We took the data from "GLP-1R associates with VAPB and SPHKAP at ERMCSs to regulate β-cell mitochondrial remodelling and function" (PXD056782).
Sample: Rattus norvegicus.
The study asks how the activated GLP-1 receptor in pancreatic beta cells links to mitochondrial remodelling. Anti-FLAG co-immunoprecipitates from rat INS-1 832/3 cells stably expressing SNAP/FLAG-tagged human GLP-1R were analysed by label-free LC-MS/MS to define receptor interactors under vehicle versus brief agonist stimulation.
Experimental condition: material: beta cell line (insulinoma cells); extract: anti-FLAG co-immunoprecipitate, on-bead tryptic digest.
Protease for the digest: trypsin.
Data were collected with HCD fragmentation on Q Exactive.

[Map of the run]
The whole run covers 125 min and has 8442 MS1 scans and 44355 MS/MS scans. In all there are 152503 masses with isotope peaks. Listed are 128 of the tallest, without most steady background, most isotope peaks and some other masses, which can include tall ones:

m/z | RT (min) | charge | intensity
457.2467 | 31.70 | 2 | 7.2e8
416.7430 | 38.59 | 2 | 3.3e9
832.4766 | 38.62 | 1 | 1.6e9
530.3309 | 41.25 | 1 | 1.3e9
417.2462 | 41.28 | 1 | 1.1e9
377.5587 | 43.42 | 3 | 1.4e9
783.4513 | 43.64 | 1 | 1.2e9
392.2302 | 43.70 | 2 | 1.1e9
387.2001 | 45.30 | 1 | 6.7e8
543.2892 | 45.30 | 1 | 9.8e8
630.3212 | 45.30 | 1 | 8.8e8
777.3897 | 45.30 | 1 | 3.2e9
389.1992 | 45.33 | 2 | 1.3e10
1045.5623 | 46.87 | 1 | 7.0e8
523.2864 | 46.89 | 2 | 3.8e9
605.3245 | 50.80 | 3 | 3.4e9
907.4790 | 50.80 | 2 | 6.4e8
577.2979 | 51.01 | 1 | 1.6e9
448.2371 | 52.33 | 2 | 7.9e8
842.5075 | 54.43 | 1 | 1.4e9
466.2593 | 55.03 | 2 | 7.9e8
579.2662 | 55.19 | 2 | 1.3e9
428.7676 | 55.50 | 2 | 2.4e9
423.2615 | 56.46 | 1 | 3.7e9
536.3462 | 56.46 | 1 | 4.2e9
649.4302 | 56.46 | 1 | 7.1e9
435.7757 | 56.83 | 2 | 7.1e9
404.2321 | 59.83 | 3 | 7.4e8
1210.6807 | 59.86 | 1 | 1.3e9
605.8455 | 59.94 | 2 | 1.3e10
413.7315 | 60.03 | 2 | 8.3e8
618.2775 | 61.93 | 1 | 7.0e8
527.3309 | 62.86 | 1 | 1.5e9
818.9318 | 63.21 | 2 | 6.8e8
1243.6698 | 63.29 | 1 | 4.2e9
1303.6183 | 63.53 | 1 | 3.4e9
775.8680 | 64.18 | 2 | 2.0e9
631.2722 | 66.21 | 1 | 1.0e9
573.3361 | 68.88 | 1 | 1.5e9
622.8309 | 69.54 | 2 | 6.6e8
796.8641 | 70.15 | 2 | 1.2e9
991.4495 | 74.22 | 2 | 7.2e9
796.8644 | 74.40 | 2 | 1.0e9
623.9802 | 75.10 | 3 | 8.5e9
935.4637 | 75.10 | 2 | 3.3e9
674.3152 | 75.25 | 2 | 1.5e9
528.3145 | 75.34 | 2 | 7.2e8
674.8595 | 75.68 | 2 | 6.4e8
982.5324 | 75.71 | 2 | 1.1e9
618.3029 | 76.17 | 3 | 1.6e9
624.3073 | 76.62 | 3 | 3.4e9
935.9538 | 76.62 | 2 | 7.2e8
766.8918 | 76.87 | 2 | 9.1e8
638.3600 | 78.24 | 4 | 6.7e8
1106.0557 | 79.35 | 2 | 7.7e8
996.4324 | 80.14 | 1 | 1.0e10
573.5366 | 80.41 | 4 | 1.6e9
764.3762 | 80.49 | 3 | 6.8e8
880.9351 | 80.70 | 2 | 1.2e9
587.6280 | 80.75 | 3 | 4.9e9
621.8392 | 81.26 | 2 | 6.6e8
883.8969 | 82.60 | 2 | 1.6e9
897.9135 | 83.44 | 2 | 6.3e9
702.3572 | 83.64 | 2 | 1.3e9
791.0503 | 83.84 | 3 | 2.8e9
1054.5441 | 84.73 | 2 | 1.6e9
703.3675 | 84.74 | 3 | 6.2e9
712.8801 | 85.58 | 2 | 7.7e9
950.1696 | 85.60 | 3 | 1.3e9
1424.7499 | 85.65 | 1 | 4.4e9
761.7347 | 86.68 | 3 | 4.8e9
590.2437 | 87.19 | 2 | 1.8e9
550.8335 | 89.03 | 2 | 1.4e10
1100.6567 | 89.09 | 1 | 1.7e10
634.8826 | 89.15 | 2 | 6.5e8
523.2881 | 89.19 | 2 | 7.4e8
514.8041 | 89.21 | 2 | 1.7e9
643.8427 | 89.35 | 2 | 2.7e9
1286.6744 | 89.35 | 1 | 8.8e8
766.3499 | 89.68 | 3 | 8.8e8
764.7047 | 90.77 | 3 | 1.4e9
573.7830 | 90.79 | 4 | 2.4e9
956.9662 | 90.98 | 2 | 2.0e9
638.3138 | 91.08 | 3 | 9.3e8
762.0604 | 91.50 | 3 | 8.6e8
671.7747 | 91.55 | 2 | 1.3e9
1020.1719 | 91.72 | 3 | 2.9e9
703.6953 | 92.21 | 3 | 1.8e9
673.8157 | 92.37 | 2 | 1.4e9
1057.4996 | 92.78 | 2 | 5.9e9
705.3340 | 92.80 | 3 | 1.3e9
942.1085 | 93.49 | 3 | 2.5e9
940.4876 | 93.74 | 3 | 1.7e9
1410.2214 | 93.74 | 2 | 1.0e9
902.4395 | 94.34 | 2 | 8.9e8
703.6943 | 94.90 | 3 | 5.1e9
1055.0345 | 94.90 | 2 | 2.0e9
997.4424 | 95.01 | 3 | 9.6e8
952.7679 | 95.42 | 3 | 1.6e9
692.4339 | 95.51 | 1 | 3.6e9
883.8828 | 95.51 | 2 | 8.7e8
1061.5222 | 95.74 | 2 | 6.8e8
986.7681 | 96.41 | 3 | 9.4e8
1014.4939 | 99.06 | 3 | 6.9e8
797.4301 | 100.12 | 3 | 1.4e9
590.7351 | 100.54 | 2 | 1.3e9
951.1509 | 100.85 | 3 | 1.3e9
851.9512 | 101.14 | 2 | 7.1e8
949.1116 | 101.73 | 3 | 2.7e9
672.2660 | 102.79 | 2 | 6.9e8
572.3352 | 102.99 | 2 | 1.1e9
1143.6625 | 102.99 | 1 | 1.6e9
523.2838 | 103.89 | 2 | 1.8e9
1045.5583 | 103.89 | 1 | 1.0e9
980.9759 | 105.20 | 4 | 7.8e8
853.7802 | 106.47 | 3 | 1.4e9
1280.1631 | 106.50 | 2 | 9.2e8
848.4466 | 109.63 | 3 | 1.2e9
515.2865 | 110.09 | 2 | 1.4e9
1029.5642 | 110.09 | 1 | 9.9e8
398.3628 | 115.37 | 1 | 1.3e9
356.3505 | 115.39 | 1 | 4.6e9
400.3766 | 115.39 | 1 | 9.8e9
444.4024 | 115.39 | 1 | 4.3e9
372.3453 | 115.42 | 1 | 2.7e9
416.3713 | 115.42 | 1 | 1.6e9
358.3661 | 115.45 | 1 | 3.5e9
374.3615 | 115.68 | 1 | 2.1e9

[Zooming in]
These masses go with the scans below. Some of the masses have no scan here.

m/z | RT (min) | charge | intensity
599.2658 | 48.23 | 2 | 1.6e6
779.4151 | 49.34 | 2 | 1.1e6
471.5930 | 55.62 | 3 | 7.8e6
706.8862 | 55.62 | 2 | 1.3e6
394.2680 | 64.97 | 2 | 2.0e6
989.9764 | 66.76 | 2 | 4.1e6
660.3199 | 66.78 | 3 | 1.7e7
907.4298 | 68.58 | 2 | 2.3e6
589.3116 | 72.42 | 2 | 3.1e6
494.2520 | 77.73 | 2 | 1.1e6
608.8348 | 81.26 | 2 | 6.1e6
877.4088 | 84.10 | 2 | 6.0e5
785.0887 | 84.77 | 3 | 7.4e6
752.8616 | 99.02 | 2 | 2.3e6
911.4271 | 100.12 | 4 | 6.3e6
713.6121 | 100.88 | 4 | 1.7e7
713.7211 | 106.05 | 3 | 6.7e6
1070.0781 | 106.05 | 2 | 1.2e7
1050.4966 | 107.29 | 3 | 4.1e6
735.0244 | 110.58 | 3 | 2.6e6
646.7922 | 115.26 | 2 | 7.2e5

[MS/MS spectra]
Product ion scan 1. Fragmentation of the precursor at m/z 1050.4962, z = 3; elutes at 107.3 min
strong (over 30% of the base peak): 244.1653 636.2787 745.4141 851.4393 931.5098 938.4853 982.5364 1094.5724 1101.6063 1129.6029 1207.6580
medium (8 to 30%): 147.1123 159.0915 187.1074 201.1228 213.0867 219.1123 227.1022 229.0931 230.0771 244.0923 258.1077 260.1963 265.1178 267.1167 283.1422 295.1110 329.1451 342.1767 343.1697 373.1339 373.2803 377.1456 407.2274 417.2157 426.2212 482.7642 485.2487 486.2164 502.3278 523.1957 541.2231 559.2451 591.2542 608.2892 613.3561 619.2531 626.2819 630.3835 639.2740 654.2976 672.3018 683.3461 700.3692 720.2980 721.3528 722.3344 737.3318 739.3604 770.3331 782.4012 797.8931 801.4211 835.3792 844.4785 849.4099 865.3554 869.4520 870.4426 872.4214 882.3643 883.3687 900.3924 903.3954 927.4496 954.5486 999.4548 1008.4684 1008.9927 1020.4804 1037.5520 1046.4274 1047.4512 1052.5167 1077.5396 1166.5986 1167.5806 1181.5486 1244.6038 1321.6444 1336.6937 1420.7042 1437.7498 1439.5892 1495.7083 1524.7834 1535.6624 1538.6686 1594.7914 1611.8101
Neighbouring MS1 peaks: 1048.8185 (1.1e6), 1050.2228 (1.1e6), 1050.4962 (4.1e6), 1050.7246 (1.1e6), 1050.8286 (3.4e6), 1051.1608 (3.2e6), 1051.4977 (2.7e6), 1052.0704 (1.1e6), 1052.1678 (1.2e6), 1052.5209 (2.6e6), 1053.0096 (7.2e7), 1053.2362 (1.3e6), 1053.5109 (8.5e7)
Plausible peptides: {"YMNNITYYFDNVSSTEIYSVDQELLK": 0.99}
Peak labels: 147.1123 -> y1 | 187.1074 -> int(VS) | 229.0931 -> int(NN) | 230.0771 -> int(DN) | 244.0923 -> int(DQ) | 258.1077 -> int(QE) | 260.1963 -> y2 | 265.1178 -> int(TY) | 267.1167 -> a2 | 295.1110 -> b2 | 329.1451 -> int(DNV) | 342.1767 -> int(NNI) | 373.1339 -> int(DQE) | 373.2803 -> y3 | 377.1456 -> int(FDN) | 486.2164 -> int(DQEL) | 502.3278 -> y4 | 523.1957 -> b4 | 608.2892 -> a5 | 613.3561 -> y5-NH3 | 619.2531 -> b5-NH3 | 630.3835 -> y5 | 636.2787 -> b5 | 720.2980 -> b6-NH3 | 737.3318 -> b6 | 745.4141 -> y6 | 797.8931 -> y14-NH3^2 | 844.4785 -> y7 | 883.3687 -> b7-NH3 | 900.3924 -> b7 | 931.5098 -> y8 | 1046.4274 -> b8-NH3 | 1077.5396 -> y9-NH3 | 1094.5724 -> y9 | 1207.6580 -> y10 | 1336.6937 -> y11 | 1420.7042 -> y12-NH3 | 1437.7498 -> y12 | 1439.5892 -> b11 | 1524.7834 -> y13 | 1538.6686 -> b12 | 1594.7914 -> y14-NH3 | 1611.8101 -> y14

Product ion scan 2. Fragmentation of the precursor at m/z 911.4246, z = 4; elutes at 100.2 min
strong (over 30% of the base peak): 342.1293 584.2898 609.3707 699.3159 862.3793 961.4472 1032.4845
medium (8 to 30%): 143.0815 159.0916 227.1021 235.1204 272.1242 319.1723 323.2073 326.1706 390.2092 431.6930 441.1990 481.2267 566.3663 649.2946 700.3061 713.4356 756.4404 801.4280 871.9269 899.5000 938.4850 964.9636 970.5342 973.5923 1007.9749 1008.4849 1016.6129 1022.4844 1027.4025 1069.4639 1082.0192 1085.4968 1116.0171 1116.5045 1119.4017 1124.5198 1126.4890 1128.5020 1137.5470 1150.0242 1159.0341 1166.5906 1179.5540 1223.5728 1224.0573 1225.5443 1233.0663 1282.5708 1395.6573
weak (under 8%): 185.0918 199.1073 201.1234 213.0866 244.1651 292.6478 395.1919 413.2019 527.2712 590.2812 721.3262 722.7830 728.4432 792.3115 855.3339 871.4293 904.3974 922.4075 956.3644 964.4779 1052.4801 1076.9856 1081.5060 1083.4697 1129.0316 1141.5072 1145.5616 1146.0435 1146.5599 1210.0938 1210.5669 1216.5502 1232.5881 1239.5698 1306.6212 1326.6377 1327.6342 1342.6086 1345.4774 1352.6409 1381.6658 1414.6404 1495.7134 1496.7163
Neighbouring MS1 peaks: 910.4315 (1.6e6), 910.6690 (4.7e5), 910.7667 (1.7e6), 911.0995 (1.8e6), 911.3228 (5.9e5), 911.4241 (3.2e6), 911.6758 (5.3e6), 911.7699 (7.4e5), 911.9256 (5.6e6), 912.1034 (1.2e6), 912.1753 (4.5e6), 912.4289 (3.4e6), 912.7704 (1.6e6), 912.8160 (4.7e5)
Plausible peptides: {"[Carbamyl]-VEMEDAHTAVVGIPHGLEDWSFFAVYDGHAGSR": 0.75}
Peak labels: 143.0815 -> b1 | 159.0916 -> immonium W | 235.1204 -> int(PH) | 272.1242 -> b2 | 292.6478 -> y6^2 | 319.1723 -> y3 | 390.2092 -> y4 | 431.6930 -> y8^2 | 481.2267 -> y9^2 | 527.2712 -> y5 | 584.2898 -> y6 | 590.2812 -> y11^2 | 649.2946 -> int(PHGLED) | 699.3159 -> y7 | 855.3339 -> b7 | 862.3793 -> y8 | 922.4075 -> y16^2 | 961.4472 -> y9 | 964.9636 -> b18^2 | 1022.4844 -> b19^2 | 1032.4845 -> y10 | 1124.5198 -> y20^2 | 1126.4890 -> b10 | 1150.0242 -> b21-H2O^2 | 1159.0341 -> b21^2 | 1179.5540 -> y11 | 1223.5728 -> b22-H2O^2 | 1225.5443 -> b11 | 1282.5708 -> b12 | 1395.6573 -> b13

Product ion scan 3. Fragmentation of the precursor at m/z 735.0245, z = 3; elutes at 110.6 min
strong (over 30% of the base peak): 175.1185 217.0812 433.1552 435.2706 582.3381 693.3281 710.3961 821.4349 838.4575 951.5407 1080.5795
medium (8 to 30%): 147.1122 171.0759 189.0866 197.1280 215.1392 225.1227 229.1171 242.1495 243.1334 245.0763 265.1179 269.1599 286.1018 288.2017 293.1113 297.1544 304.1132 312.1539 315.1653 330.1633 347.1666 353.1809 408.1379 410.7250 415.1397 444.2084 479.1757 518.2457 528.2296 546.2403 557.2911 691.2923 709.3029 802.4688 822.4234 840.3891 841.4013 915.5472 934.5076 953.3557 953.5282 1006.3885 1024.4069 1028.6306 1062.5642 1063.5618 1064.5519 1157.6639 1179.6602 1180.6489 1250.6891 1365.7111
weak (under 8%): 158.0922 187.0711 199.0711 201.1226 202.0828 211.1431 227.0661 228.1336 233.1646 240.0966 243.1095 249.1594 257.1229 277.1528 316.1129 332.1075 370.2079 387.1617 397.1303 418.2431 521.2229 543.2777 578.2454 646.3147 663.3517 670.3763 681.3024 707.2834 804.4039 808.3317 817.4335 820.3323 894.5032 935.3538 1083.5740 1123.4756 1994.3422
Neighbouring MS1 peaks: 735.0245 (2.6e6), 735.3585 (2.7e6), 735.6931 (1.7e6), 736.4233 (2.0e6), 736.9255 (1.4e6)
Plausible peptides: {"TDSEIYEDAVELQQFFIR": 0.99}
Peak labels: 158.0922 -> y1-NH3 | 175.1185 -> y1 | 187.0711 -> int(DA) | 189.0866 -> a2 | 199.0711 -> b2-H2O | 201.1226 -> int(VE-CO) | 215.1392 -> int(EI-CO) | 217.0812 -> b2 | 225.1227 -> int(EI-H2O) | 227.0661 -> int(ED-H2O) | 229.1171 -> int(VE) | 242.1495 -> int(LQ) | 243.1334 -> int(EI) | 245.0763 -> int(ED) | 249.1594 -> int(IY-CO) | 257.1229 -> int(QQ) | 265.1179 -> int(YE-CO) | 277.1528 -> int(IY) | 286.1018 -> b3-H2O | 288.2017 -> y2 | 293.1113 -> int(YE) | 304.1132 -> b3 | 312.1539 -> int(SEI-H2O) | 316.1129 -> int(EDA) | 330.1633 -> int(SEI) | 332.1075 -> int(DSE) | 370.2079 -> int(LQQ) | 408.1379 -> int(YED) | 418.2431 -> y3-NH3 | 433.1552 -> b4 | 435.2706 -> y3 | 479.1757 -> int(YEDA) | 518.2457 -> a5 | 521.2229 -> int(IYED) | 528.2296 -> b5-H2O | 546.2403 -> b5 | 582.3381 -> y4 | 681.3024 -> a6 | 691.2923 -> b6-H2O | 709.3029 -> b6 | 710.3961 -> y5 | 820.3323 -> b7-H2O | 821.4349 -> y6-NH3 | 838.4575 -> y6 | 934.5076 -> y7-NH3 | 935.3538 -> b8-H2O | 951.5407 -> y7 | 1006.3885 -> b9-H2O | 1024.4069 -> b9 | 1062.5642 -> y8-H2O | 1063.5618 -> y8-NH3 | 1080.5795 -> y8 | 1123.4756 -> b10 | 1250.6891 -> y10 | 1365.7111 -> y11

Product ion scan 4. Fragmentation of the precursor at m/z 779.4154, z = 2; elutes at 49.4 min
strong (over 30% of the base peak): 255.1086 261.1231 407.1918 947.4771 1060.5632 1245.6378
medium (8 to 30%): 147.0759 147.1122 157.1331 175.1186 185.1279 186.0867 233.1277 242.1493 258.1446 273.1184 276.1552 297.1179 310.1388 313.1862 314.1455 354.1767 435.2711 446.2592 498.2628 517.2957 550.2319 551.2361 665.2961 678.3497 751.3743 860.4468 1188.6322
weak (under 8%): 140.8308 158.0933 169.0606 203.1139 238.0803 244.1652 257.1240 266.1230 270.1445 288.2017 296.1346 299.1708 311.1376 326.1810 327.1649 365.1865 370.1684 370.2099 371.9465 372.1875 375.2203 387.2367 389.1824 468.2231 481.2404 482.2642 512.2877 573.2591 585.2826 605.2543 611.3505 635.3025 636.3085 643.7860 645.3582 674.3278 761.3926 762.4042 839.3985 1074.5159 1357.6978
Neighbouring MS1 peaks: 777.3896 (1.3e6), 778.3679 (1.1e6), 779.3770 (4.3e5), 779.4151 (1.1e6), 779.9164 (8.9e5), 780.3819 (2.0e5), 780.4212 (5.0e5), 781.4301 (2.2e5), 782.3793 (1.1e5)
Plausible peptides: {"ALQGQISSQQAAVEK": 0.99}
Peak labels: 147.1122 -> y1 | 157.1331 -> a2 | 185.1279 -> b2 | 242.1493 -> int(AAV) | 258.1446 -> y2-H2O | 276.1552 -> y2 | 299.1708 -> int(LQG) | 313.1862 -> b3 | 314.1455 -> int(QGQ) | 370.2099 -> b4 | 375.2203 -> y3 | 446.2592 -> y4 | 481.2404 -> b5-NH3 | 498.2628 -> b5 | 517.2957 -> y5 | 611.3505 -> b6 | 645.3582 -> y6 | 678.3497 -> y13-H2O^2 | 860.4468 -> y8 | 947.4771 -> y9 | 1060.5632 -> y10 | 1188.6322 -> y11 | 1245.6378 -> y12

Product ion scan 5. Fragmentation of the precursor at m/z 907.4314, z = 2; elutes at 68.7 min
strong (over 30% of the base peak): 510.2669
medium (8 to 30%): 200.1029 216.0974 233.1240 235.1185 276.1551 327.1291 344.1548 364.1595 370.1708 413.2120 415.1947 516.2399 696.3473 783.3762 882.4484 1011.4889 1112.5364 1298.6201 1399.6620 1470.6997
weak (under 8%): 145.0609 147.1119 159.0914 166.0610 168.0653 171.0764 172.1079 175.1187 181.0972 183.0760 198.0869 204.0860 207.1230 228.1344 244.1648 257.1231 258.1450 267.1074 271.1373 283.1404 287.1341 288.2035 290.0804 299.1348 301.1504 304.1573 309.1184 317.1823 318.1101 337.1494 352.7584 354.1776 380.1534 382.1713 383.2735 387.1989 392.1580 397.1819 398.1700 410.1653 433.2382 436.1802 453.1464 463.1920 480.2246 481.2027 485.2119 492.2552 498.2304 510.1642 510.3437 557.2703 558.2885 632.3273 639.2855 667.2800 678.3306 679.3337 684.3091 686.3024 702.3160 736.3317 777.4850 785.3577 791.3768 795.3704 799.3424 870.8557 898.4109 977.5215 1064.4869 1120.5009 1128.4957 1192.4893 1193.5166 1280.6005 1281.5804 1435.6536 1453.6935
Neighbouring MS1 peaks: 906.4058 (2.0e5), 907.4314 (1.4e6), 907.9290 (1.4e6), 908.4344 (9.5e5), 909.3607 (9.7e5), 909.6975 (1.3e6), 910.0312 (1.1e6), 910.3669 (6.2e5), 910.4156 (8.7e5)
Plausible peptides: no peptide assigned

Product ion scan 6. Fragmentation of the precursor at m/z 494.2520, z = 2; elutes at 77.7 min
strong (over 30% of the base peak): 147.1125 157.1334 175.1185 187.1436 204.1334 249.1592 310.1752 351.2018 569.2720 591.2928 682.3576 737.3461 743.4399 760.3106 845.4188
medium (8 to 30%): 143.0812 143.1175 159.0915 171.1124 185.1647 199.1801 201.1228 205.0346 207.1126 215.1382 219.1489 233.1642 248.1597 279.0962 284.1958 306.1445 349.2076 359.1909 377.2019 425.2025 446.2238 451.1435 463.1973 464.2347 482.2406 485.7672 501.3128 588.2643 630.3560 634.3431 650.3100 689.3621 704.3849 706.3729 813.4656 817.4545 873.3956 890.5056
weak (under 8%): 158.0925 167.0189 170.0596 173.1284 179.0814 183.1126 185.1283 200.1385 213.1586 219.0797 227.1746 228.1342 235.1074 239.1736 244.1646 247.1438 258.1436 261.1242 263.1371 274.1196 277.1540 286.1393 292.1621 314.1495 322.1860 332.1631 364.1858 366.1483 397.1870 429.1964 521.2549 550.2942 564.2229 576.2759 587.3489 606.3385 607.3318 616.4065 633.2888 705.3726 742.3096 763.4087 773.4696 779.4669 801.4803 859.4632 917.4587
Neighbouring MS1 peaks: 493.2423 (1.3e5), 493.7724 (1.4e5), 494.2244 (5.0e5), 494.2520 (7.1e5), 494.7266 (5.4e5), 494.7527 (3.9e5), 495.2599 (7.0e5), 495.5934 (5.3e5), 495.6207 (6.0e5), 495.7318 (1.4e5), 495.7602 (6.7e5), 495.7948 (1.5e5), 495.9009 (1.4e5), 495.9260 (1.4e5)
Plausible peptides: {"AAYLSMFGK": 0.99}
Peak labels: 143.0812 -> b2 | 147.1125 -> y1 | 204.1334 -> y2 | 306.1445 -> b3 | 332.1631 -> int(LSM) | 351.2018 -> y3 | 364.1858 -> int(YLS) | 366.1483 -> int(SMF) | 464.2347 -> y4-H2O | 482.2406 -> y4 | 569.2720 -> y5 | 682.3576 -> y6 | 845.4188 -> y7

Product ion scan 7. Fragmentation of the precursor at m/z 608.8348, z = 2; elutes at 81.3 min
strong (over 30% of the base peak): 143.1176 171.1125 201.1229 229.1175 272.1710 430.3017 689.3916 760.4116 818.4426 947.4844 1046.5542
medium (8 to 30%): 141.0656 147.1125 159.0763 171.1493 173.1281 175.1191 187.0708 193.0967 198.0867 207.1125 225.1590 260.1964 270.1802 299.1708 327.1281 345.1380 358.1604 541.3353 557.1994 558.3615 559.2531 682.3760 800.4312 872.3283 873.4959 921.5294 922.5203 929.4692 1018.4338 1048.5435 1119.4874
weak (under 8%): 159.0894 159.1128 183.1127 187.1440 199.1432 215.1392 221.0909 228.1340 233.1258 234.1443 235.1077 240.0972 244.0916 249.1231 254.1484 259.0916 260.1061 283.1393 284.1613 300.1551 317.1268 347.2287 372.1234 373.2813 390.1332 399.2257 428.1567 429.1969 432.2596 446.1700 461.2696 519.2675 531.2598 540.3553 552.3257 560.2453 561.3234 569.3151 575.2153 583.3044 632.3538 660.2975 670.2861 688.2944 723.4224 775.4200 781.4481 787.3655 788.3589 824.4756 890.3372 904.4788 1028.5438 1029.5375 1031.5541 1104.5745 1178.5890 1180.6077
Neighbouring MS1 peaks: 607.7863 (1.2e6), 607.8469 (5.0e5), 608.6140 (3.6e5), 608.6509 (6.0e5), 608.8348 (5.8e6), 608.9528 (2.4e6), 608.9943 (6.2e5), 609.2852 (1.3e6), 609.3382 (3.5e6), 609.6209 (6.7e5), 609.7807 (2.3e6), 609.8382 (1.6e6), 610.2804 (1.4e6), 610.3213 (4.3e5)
Plausible peptides: {"AVVEEMQGLLK": 0.99}
Peak labels: 143.1176 -> a2 | 147.1125 -> y1 | 171.1125 -> b2 | 171.1493 -> int(VV-CO) | 199.1432 -> int(VV) | 201.1229 -> int(VE-CO) | 229.1175 -> int(VE) | 259.0916 -> int(EE) | 260.1061 -> int(MQ) | 260.1964 -> y2 | 270.1802 -> b3 | 299.1708 -> int(QGL) | 317.1268 -> int(MQG) | 358.1604 -> int(VEE) | 372.1234 -> int(EEM-H2O) | 373.2813 -> y3 | 390.1332 -> int(EEM) | 399.2257 -> b4 | 430.3017 -> y4 | 446.1700 -> int(EMQG) | 541.3353 -> y5-NH3 | 558.3615 -> y5 | 787.3655 -> b7 | 800.4312 -> y7-H2O | 818.4426 -> y7 | 929.4692 -> y8-H2O | 947.4844 -> y8 | 1028.5438 -> y9-H2O | 1046.5542 -> y9

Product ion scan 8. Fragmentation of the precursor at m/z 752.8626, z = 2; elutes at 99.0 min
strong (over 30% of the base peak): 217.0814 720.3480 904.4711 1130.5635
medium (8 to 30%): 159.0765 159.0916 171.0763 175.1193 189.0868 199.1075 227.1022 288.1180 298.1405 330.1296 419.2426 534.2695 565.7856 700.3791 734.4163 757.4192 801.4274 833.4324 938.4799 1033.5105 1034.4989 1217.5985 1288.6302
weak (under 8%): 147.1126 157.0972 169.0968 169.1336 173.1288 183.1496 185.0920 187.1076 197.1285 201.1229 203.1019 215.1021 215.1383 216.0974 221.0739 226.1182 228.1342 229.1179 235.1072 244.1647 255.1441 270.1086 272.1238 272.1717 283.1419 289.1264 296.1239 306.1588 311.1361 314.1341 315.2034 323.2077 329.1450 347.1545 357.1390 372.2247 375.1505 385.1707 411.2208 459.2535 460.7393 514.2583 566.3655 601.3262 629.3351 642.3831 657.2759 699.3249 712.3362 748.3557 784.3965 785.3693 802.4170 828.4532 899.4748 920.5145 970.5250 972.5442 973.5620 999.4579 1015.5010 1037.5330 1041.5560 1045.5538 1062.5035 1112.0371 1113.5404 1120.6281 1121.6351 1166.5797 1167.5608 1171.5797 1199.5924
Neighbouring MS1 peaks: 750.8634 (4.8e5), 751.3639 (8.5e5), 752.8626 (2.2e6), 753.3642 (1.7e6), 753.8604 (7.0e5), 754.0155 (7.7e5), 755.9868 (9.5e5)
Plausible peptides: {"TDASPEALWDIMR": 0.99}
Peak labels: 157.0972 -> int(SP-CO) | 159.0765 -> int(AS) | 159.0916 -> immonium W | 175.1193 -> y1 | 185.0920 -> int(SP) | 189.0868 -> a2 | 199.1075 -> int(PE-CO) | 201.1229 -> int(DI-CO) | 217.0814 -> b2 | 227.1022 -> int(PE) | 229.1179 -> int(DI) | 270.1086 -> b3-H2O | 288.1180 -> b3 | 296.1239 -> int(SPE-H2O) | 298.1405 -> int(PEA) | 306.1588 -> y2 | 314.1341 -> int(SPE) | 347.1545 -> a4 | 357.1390 -> b4-H2O | 375.1505 -> b4 | 385.1707 -> int(ASPE) | 411.2208 -> int(PEAL) | 419.2426 -> y3 | 534.2695 -> y4 | 565.7856 -> y9^2 | 720.3480 -> y5 | 785.3693 -> b8 | 833.4324 -> y6 | 904.4711 -> y7 | 1015.5010 -> y8-H2O | 1033.5105 -> y8 | 1113.5404 -> y9-NH3 | 1130.5635 -> y9 | 1199.5924 -> y10-H2O | 1217.5985 -> y10 | 1288.6302 -> y11

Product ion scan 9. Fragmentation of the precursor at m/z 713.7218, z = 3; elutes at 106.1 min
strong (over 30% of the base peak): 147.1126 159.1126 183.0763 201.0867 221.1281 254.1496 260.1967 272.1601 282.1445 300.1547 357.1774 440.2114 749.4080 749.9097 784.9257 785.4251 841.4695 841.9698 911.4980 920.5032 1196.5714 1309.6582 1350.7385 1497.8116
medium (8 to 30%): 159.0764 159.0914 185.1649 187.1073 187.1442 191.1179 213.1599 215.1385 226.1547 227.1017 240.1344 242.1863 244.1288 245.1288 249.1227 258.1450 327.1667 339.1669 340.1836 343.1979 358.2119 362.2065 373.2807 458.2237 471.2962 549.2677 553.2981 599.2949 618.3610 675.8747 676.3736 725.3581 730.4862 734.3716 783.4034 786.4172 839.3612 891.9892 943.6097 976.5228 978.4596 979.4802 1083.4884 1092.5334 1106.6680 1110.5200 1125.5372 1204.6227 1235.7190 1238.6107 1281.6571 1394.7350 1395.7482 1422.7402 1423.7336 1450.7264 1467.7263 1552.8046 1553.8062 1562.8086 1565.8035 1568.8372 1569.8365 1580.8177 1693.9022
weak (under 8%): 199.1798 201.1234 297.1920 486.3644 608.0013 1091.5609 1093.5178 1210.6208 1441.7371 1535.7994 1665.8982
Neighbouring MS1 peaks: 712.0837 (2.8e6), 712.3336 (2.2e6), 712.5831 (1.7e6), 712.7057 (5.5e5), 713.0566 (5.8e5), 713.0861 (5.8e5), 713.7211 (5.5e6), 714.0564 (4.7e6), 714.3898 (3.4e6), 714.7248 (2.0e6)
Plausible peptides: {"[Acetyl]-ASVGTLAFDEYGRPFLIIK": 0.99}
Peak labels: 147.1126 -> y1 | 159.0764 -> int(GT) | 159.1126 -> int(SV-CO) | 183.0763 -> b2-H2O | 187.1073 -> int(SV) | 187.1442 -> y3^2 | 201.0867 -> b2 | 215.1385 -> int(TL) | 240.1344 -> int(VGT-H2O) | 242.1863 -> y2-H2O | 244.1288 -> int(SVG) | 245.1288 -> int(PF) | 258.1450 -> int(VGT) | 260.1967 -> y2 | 272.1601 -> a3 | 282.1445 -> b3-H2O | 300.1547 -> b3 | 339.1669 -> b4-H2O | 343.1979 -> int(GTLA) | 357.1774 -> b4 | 358.2119 -> int(PFL) | 373.2807 -> y3 | 440.2114 -> b5-H2O | 458.2237 -> b5 | 471.2962 -> int(PFLI) | 486.3644 -> y4 | 553.2981 -> b6-H2O | 618.3610 -> y10^2 | 675.8747 -> y11^2 | 676.3736 -> y11^2 M+1 | 730.4862 -> y6 | 749.4080 -> y12^2 | 749.9097 -> y12^2 M+1 | 784.9257 -> y13^2 | 785.4251 -> y13^2 M+1 | 841.4695 -> y14^2 | 841.9698 -> y14^2 M+1 | 891.9892 -> y15^2 | 911.4980 -> y16-H2O^2 | 920.5032 -> y16^2 | 943.6097 -> y8 | 1106.6680 -> y9 | 1235.7190 -> y10 | 1350.7385 -> y11 | 1497.8116 -> y12 | 1568.8372 -> y13 | 1569.8365 -> y13 M+1

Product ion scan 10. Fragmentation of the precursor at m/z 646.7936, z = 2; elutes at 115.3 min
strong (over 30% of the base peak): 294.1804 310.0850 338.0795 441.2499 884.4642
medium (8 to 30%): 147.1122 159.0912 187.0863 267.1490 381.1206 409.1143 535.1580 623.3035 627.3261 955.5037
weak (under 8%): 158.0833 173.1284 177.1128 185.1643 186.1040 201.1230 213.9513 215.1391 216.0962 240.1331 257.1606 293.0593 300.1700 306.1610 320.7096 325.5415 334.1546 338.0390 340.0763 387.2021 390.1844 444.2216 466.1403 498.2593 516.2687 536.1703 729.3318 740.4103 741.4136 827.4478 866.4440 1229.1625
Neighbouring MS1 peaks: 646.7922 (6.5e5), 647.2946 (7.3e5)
Plausible peptides: {"C[Trioxidation]WAGSLWFFK": 0.85}
Peak labels: 147.1122 -> y1 | 159.0912 -> immonium W | 173.1284 -> int(SL-CO) | 201.1230 -> int(SL) | 216.0962 -> int(AGS) | 294.1804 -> y2 | 300.1700 -> int(LW) | 306.1610 -> int(WF-CO) | 310.0850 -> a2 | 334.1546 -> int(WF) | 338.0795 -> b2 | 381.1206 -> a3 | 387.2021 -> int(SLW) | 409.1143 -> b3 | 441.2499 -> y3 | 444.2216 -> int(GSLW) | 466.1403 -> b4 | 535.1580 -> b5-H2O | 627.3261 -> y4 | 740.4103 -> y5 | 827.4478 -> y6 | 866.4440 -> y7-H2O | 884.4642 -> y7 | 955.5037 -> y8

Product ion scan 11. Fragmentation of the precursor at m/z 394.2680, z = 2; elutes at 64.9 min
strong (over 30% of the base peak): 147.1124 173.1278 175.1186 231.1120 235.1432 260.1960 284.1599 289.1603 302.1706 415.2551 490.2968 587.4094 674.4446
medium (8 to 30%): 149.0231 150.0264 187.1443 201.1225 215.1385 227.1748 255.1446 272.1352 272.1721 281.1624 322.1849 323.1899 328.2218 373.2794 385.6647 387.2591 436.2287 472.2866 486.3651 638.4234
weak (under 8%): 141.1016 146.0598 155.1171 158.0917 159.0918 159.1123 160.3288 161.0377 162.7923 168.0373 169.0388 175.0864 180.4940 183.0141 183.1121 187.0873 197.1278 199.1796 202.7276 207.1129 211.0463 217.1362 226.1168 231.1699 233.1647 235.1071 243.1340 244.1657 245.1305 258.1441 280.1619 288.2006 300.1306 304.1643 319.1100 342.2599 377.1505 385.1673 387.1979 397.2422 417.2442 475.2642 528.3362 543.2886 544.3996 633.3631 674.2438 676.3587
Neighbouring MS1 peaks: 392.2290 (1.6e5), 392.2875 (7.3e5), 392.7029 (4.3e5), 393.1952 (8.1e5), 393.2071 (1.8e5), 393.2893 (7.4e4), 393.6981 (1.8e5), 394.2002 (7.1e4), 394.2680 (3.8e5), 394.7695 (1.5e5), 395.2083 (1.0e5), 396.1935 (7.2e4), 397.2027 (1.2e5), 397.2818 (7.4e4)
Plausible peptides: {"LSTLLIK": 0.99}
Peak labels: 147.1124 -> y1 | 173.1278 -> a2 | 183.1121 -> b2-H2O | 187.1443 -> int(TL-CO) | 197.1278 -> int(TL-H2O) | 199.1796 -> int(LL-CO) | 201.1225 -> b2 | 215.1385 -> int(TL) | 227.1748 -> int(LL) | 260.1960 -> y2 | 284.1599 -> b3-H2O | 302.1706 -> b3 | 328.2218 -> int(TLL) | 373.2794 -> y3 | 387.2591 -> a4 | 397.2422 -> b4-H2O | 415.2551 -> b4 | 486.3651 -> y4 | 528.3362 -> b5 | 587.4094 -> y5 | 674.4446 -> y6

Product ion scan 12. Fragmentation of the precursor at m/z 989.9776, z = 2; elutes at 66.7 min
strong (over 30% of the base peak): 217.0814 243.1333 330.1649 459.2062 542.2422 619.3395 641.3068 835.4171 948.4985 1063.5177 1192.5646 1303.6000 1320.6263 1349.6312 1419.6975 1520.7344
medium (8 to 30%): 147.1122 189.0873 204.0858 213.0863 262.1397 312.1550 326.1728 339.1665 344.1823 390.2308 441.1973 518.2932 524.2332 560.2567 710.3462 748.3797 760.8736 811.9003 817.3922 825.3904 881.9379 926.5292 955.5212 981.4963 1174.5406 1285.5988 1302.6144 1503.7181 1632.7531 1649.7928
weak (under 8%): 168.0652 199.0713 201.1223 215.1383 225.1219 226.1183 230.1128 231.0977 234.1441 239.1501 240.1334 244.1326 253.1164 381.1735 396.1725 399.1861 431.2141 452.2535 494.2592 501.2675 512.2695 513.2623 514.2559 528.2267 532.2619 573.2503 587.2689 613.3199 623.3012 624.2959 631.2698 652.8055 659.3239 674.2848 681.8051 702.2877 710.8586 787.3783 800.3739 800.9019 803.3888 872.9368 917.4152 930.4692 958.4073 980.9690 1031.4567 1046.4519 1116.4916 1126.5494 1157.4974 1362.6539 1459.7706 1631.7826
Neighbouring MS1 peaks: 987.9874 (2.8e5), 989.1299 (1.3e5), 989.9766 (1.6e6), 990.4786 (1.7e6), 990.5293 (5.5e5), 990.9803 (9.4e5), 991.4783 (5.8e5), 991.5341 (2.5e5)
Plausible peptides: {"SELETVQEDLSETQKDK": 0.99}
Peak labels: 147.1122 -> y1 | 189.0873 -> a2 | 199.0713 -> b2-H2O | 201.1223 -> int(TV) | 213.0863 -> int(ET-H2O) | 215.1383 -> int(EL-CO) | 217.0814 -> b2 | 225.1219 -> int(EL-H2O) | 230.1128 -> int(TQ) | 231.0977 -> int(ET) | 243.1333 -> int(EL) | 244.1326 -> y2-H2O | 262.1397 -> y2 | 312.1550 -> b3-H2O | 326.1728 -> int(LET-H2O) | 330.1649 -> b3 | 344.1823 -> int(LET) | 390.2308 -> y3 | 431.2141 -> a4 | 441.1973 -> b4-H2O | 459.2062 -> b4 | 501.2675 -> y4-NH3 | 518.2932 -> y4 | 532.2619 -> y9^2 | 542.2422 -> b5-H2O | 560.2567 -> b5 | 619.3395 -> y5 | 641.3068 -> b6-H2O | 659.3239 -> b6 | 710.3462 -> y12^2 | 748.3797 -> y6 | 760.8736 -> y13^2 | 787.3783 -> b7 | 817.3922 -> y7-H2O | 825.3904 -> y14^2 | 835.4171 -> y7 | 872.9368 -> y15-H2O^2 | 881.9379 -> y15^2 | 948.4985 -> y8 | 980.9690 -> precursor-H2O^2 | 1031.4567 -> b9 | 1063.5177 -> y9 | 1174.5406 -> y10-H2O | 1192.5646 -> y10 | 1302.6144 -> y11-H2O | 1303.6000 -> y11-NH3 | 1320.6263 -> y11 | 1419.6975 -> y12 | 1503.7181 -> y13-NH3 | 1520.7344 -> y13 | 1631.7826 -> y14-H2O | 1632.7531 -> y14-NH3 | 1649.7928 -> y14

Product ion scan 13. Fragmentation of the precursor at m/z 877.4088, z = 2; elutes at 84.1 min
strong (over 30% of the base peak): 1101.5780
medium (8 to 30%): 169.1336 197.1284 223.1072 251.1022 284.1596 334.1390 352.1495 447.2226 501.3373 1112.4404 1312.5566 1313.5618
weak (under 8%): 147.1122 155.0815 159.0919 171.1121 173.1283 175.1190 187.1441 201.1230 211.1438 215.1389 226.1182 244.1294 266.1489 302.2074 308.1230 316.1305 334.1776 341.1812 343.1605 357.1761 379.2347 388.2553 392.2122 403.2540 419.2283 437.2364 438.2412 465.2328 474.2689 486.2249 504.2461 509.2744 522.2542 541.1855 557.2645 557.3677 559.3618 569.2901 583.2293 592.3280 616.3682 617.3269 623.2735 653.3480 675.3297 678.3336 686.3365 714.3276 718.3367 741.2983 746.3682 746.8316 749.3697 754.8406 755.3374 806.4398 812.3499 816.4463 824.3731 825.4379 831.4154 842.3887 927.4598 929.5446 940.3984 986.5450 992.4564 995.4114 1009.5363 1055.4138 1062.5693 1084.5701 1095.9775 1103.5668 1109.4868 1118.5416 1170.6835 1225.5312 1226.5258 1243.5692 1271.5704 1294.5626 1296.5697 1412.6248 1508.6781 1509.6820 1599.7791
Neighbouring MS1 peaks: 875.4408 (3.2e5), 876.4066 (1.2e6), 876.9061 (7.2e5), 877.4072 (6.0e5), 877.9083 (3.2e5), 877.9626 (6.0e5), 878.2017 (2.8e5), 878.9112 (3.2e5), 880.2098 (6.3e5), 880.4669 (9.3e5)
Plausible peptides: no reliable match

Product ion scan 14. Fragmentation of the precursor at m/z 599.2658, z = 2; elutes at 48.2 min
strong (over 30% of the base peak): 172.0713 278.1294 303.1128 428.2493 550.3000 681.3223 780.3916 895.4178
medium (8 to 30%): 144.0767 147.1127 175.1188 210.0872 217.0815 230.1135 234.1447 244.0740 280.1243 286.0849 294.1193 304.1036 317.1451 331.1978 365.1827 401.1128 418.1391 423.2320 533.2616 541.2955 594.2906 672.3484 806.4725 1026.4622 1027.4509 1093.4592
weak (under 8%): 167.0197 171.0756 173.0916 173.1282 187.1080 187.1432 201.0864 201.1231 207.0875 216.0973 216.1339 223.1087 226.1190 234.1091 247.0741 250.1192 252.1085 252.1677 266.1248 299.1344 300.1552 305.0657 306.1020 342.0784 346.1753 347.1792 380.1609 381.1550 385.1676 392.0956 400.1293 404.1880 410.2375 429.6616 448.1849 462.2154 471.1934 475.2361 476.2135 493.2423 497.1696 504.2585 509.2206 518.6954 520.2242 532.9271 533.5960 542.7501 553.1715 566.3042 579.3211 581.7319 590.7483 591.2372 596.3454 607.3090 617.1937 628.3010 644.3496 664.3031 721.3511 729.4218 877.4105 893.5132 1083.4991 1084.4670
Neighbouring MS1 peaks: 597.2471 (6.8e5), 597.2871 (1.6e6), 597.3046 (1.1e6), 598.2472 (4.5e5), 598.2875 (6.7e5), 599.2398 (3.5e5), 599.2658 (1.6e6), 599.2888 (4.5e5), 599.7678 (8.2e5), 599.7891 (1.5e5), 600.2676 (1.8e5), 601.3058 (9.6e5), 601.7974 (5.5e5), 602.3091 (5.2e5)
Plausible peptides: {"NGMDVSTQMSK": 0.99}
Peak labels: 144.0767 -> a2 | 147.1127 -> y1 | 172.0713 -> b2 | 187.1080 -> int(VS) | 216.1339 -> y2-H2O | 230.1135 -> int(TQ) | 234.1447 -> y2 | 247.0741 -> int(MD) | 286.0849 -> b3-NH3 | 299.1344 -> int(STQ-H2O) | 303.1128 -> b3 | 317.1451 -> int(STQ) | 365.1827 -> y3 | 400.1293 -> b4-H2O | 401.1128 -> b4-NH3 | 418.1391 -> b4 | 448.1849 -> int(STQM) | 475.2361 -> y4-H2O | 476.2135 -> y4-NH3 | 493.2423 -> y4 | 590.7483 -> precursor-NH3^2 | 594.2906 -> y5 | 664.3031 -> y6-NH3 | 681.3223 -> y6 | 780.3916 -> y7 | 877.4105 -> y8-H2O | 895.4178 -> y8 | 1026.4622 -> y9

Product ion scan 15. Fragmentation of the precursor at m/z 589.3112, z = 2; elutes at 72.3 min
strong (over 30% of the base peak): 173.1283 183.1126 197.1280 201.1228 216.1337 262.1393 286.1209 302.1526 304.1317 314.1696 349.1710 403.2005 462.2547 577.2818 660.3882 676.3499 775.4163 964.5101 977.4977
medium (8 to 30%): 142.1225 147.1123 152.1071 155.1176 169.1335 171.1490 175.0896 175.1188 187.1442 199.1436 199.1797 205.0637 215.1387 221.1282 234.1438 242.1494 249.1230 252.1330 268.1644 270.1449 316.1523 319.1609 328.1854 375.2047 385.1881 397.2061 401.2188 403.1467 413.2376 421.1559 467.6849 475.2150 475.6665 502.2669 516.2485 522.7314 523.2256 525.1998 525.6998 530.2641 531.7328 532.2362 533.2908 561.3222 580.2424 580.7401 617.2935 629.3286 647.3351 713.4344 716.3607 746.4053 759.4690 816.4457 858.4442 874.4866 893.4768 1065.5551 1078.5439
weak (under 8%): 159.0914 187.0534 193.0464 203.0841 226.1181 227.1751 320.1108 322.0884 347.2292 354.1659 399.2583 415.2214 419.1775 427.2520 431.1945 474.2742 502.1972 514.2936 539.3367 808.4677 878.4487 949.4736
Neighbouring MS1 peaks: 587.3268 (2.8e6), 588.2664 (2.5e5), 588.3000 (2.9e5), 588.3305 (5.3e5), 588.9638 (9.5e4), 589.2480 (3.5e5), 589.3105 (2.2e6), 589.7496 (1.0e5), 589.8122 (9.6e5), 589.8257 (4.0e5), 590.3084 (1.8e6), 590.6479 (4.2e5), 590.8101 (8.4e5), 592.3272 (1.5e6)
Plausible peptides: {"VTCVVVDISKD": 0.99}
Peak labels: 171.1490 -> int(VV-CO) | 173.1283 -> a2 | 175.0896 -> int(CV-CO) | 183.1126 -> b2-H2O | 187.0534 -> int(TC-H2O) | 199.1436 -> int(VV) | 201.1228 -> b2 | 203.0841 -> int(CV) | 205.0637 -> int(TC) | 216.1337 -> int(SK) | 262.1393 -> y2 | 286.1209 -> b3-H2O | 302.1526 -> int(CVV) | 304.1317 -> b3 | 314.1696 -> int(VVD) | 316.1523 -> int(DIS) | 328.1854 -> int(VDI) | 349.1710 -> y3 | 375.2047 -> a4 | 385.1881 -> b4-H2O | 401.2188 -> int(CVVV) | 403.2005 -> b4 | 413.2376 -> int(VVVD) | 427.2520 -> int(VVDI) | 462.2547 -> y4 | 474.2742 -> a5 | 502.2669 -> b5 | 577.2818 -> y5 | 676.3499 -> y6 | 716.3607 -> b7 | 775.4163 -> y7 | 874.4866 -> y8 | 977.4977 -> y9 | 1078.5439 -> y10

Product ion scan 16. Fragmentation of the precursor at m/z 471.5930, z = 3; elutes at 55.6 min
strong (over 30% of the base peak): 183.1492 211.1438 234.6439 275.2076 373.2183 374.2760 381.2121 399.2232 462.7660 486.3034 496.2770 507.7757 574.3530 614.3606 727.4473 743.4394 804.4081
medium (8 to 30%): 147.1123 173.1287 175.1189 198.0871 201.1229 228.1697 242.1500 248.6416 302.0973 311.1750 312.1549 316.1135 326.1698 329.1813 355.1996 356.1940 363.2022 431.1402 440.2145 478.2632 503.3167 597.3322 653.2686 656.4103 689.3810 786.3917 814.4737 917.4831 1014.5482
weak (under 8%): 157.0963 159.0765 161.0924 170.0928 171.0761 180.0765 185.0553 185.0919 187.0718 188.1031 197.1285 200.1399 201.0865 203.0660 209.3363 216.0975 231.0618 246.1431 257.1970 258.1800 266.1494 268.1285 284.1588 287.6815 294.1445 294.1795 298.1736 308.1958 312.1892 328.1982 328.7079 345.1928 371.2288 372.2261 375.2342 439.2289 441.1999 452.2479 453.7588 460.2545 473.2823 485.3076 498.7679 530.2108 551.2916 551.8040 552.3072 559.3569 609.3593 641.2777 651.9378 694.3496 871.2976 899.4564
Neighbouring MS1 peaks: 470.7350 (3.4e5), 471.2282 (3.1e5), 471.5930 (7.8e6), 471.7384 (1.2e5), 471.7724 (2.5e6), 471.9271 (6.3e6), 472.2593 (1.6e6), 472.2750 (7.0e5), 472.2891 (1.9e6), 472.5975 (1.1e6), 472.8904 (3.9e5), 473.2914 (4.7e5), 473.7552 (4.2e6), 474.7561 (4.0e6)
Plausible peptides: {"PLTSPLDDAEVKK": 0.99}
Peak labels: 147.1123 -> y1 | 157.0963 -> int(SP-CO) | 159.0765 -> int(DA-CO) | 183.1492 -> a2 | 185.0919 -> int(SP) | 187.0718 -> int(DA) | 201.0865 -> int(AE) | 203.0660 -> int(DD-CO) | 211.1438 -> b2 | 228.1697 -> int(VK) | 231.0618 -> int(DD) | 257.1970 -> y2-H2O | 258.1800 -> y2-NH3 | 275.2076 -> y2 | 287.6815 -> y5^2 | 294.1795 -> b3-H2O | 298.1736 -> int(SPL) | 302.0973 -> int(DDA) | 312.1892 -> b3 | 316.1135 -> int(DAE) | 326.1698 -> int(PLD) | 345.1928 -> y6^2 | 371.2288 -> a4 | 374.2760 -> y3 | 381.2121 -> b4-H2O | 399.2232 -> b4 | 431.1402 -> int(DDAE) | 441.1999 -> int(PLDD) | 478.2632 -> b5-H2O | 485.3076 -> y4-H2O | 496.2770 -> b5 | 498.7679 -> y9-H2O^2 | 503.3167 -> y4 | 507.7757 -> y9^2 | 551.2916 -> y10^2 | 574.3530 -> y5 | 609.3593 -> b6 | 641.2777 -> int(PLDDAE) | 689.3810 -> y6 | 786.3917 -> y7-H2O | 804.4081 -> y7 | 917.4831 -> y8 | 1014.5482 -> y9

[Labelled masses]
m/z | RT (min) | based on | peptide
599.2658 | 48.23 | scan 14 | NGMDVSTQMSK
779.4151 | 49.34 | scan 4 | ALQGQISSQQAAVEK
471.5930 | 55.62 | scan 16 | PLTSPLDDAEVKK
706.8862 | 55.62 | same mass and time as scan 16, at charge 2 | PLTSPLDDAEVKK
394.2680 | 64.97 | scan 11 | LSTLLIK
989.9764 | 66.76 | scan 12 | SELETVQEDLSETQKDK
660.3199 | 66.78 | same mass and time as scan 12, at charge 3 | SELETVQEDLSETQKDK
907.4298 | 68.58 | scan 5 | unknown
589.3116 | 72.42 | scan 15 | VTCVVVDISKD
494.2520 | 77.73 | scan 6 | AAYLSMFGK
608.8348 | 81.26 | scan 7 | AVVEEMQGLLK
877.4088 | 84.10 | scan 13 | unknown
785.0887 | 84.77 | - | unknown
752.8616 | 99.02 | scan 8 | TDASPEALWDIMR
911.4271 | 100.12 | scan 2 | [Carbamyl]-VEMEDAHTAVVGIPHGLEDWSFFAVYDGHAGSR (uncertain)
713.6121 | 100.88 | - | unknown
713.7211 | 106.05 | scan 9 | [Acetyl]-ASVGTLAFDEYGRPFLIIK
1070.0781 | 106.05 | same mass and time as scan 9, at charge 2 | [Acetyl]-ASVGTLAFDEYGRPFLIIK
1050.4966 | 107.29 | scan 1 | YMNNITYYFDNVSSTEIYSVDQELLK
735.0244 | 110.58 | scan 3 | TDSEIYEDAVELQQFFIR
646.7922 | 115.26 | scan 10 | C[Trioxidation]WAGSLWFFK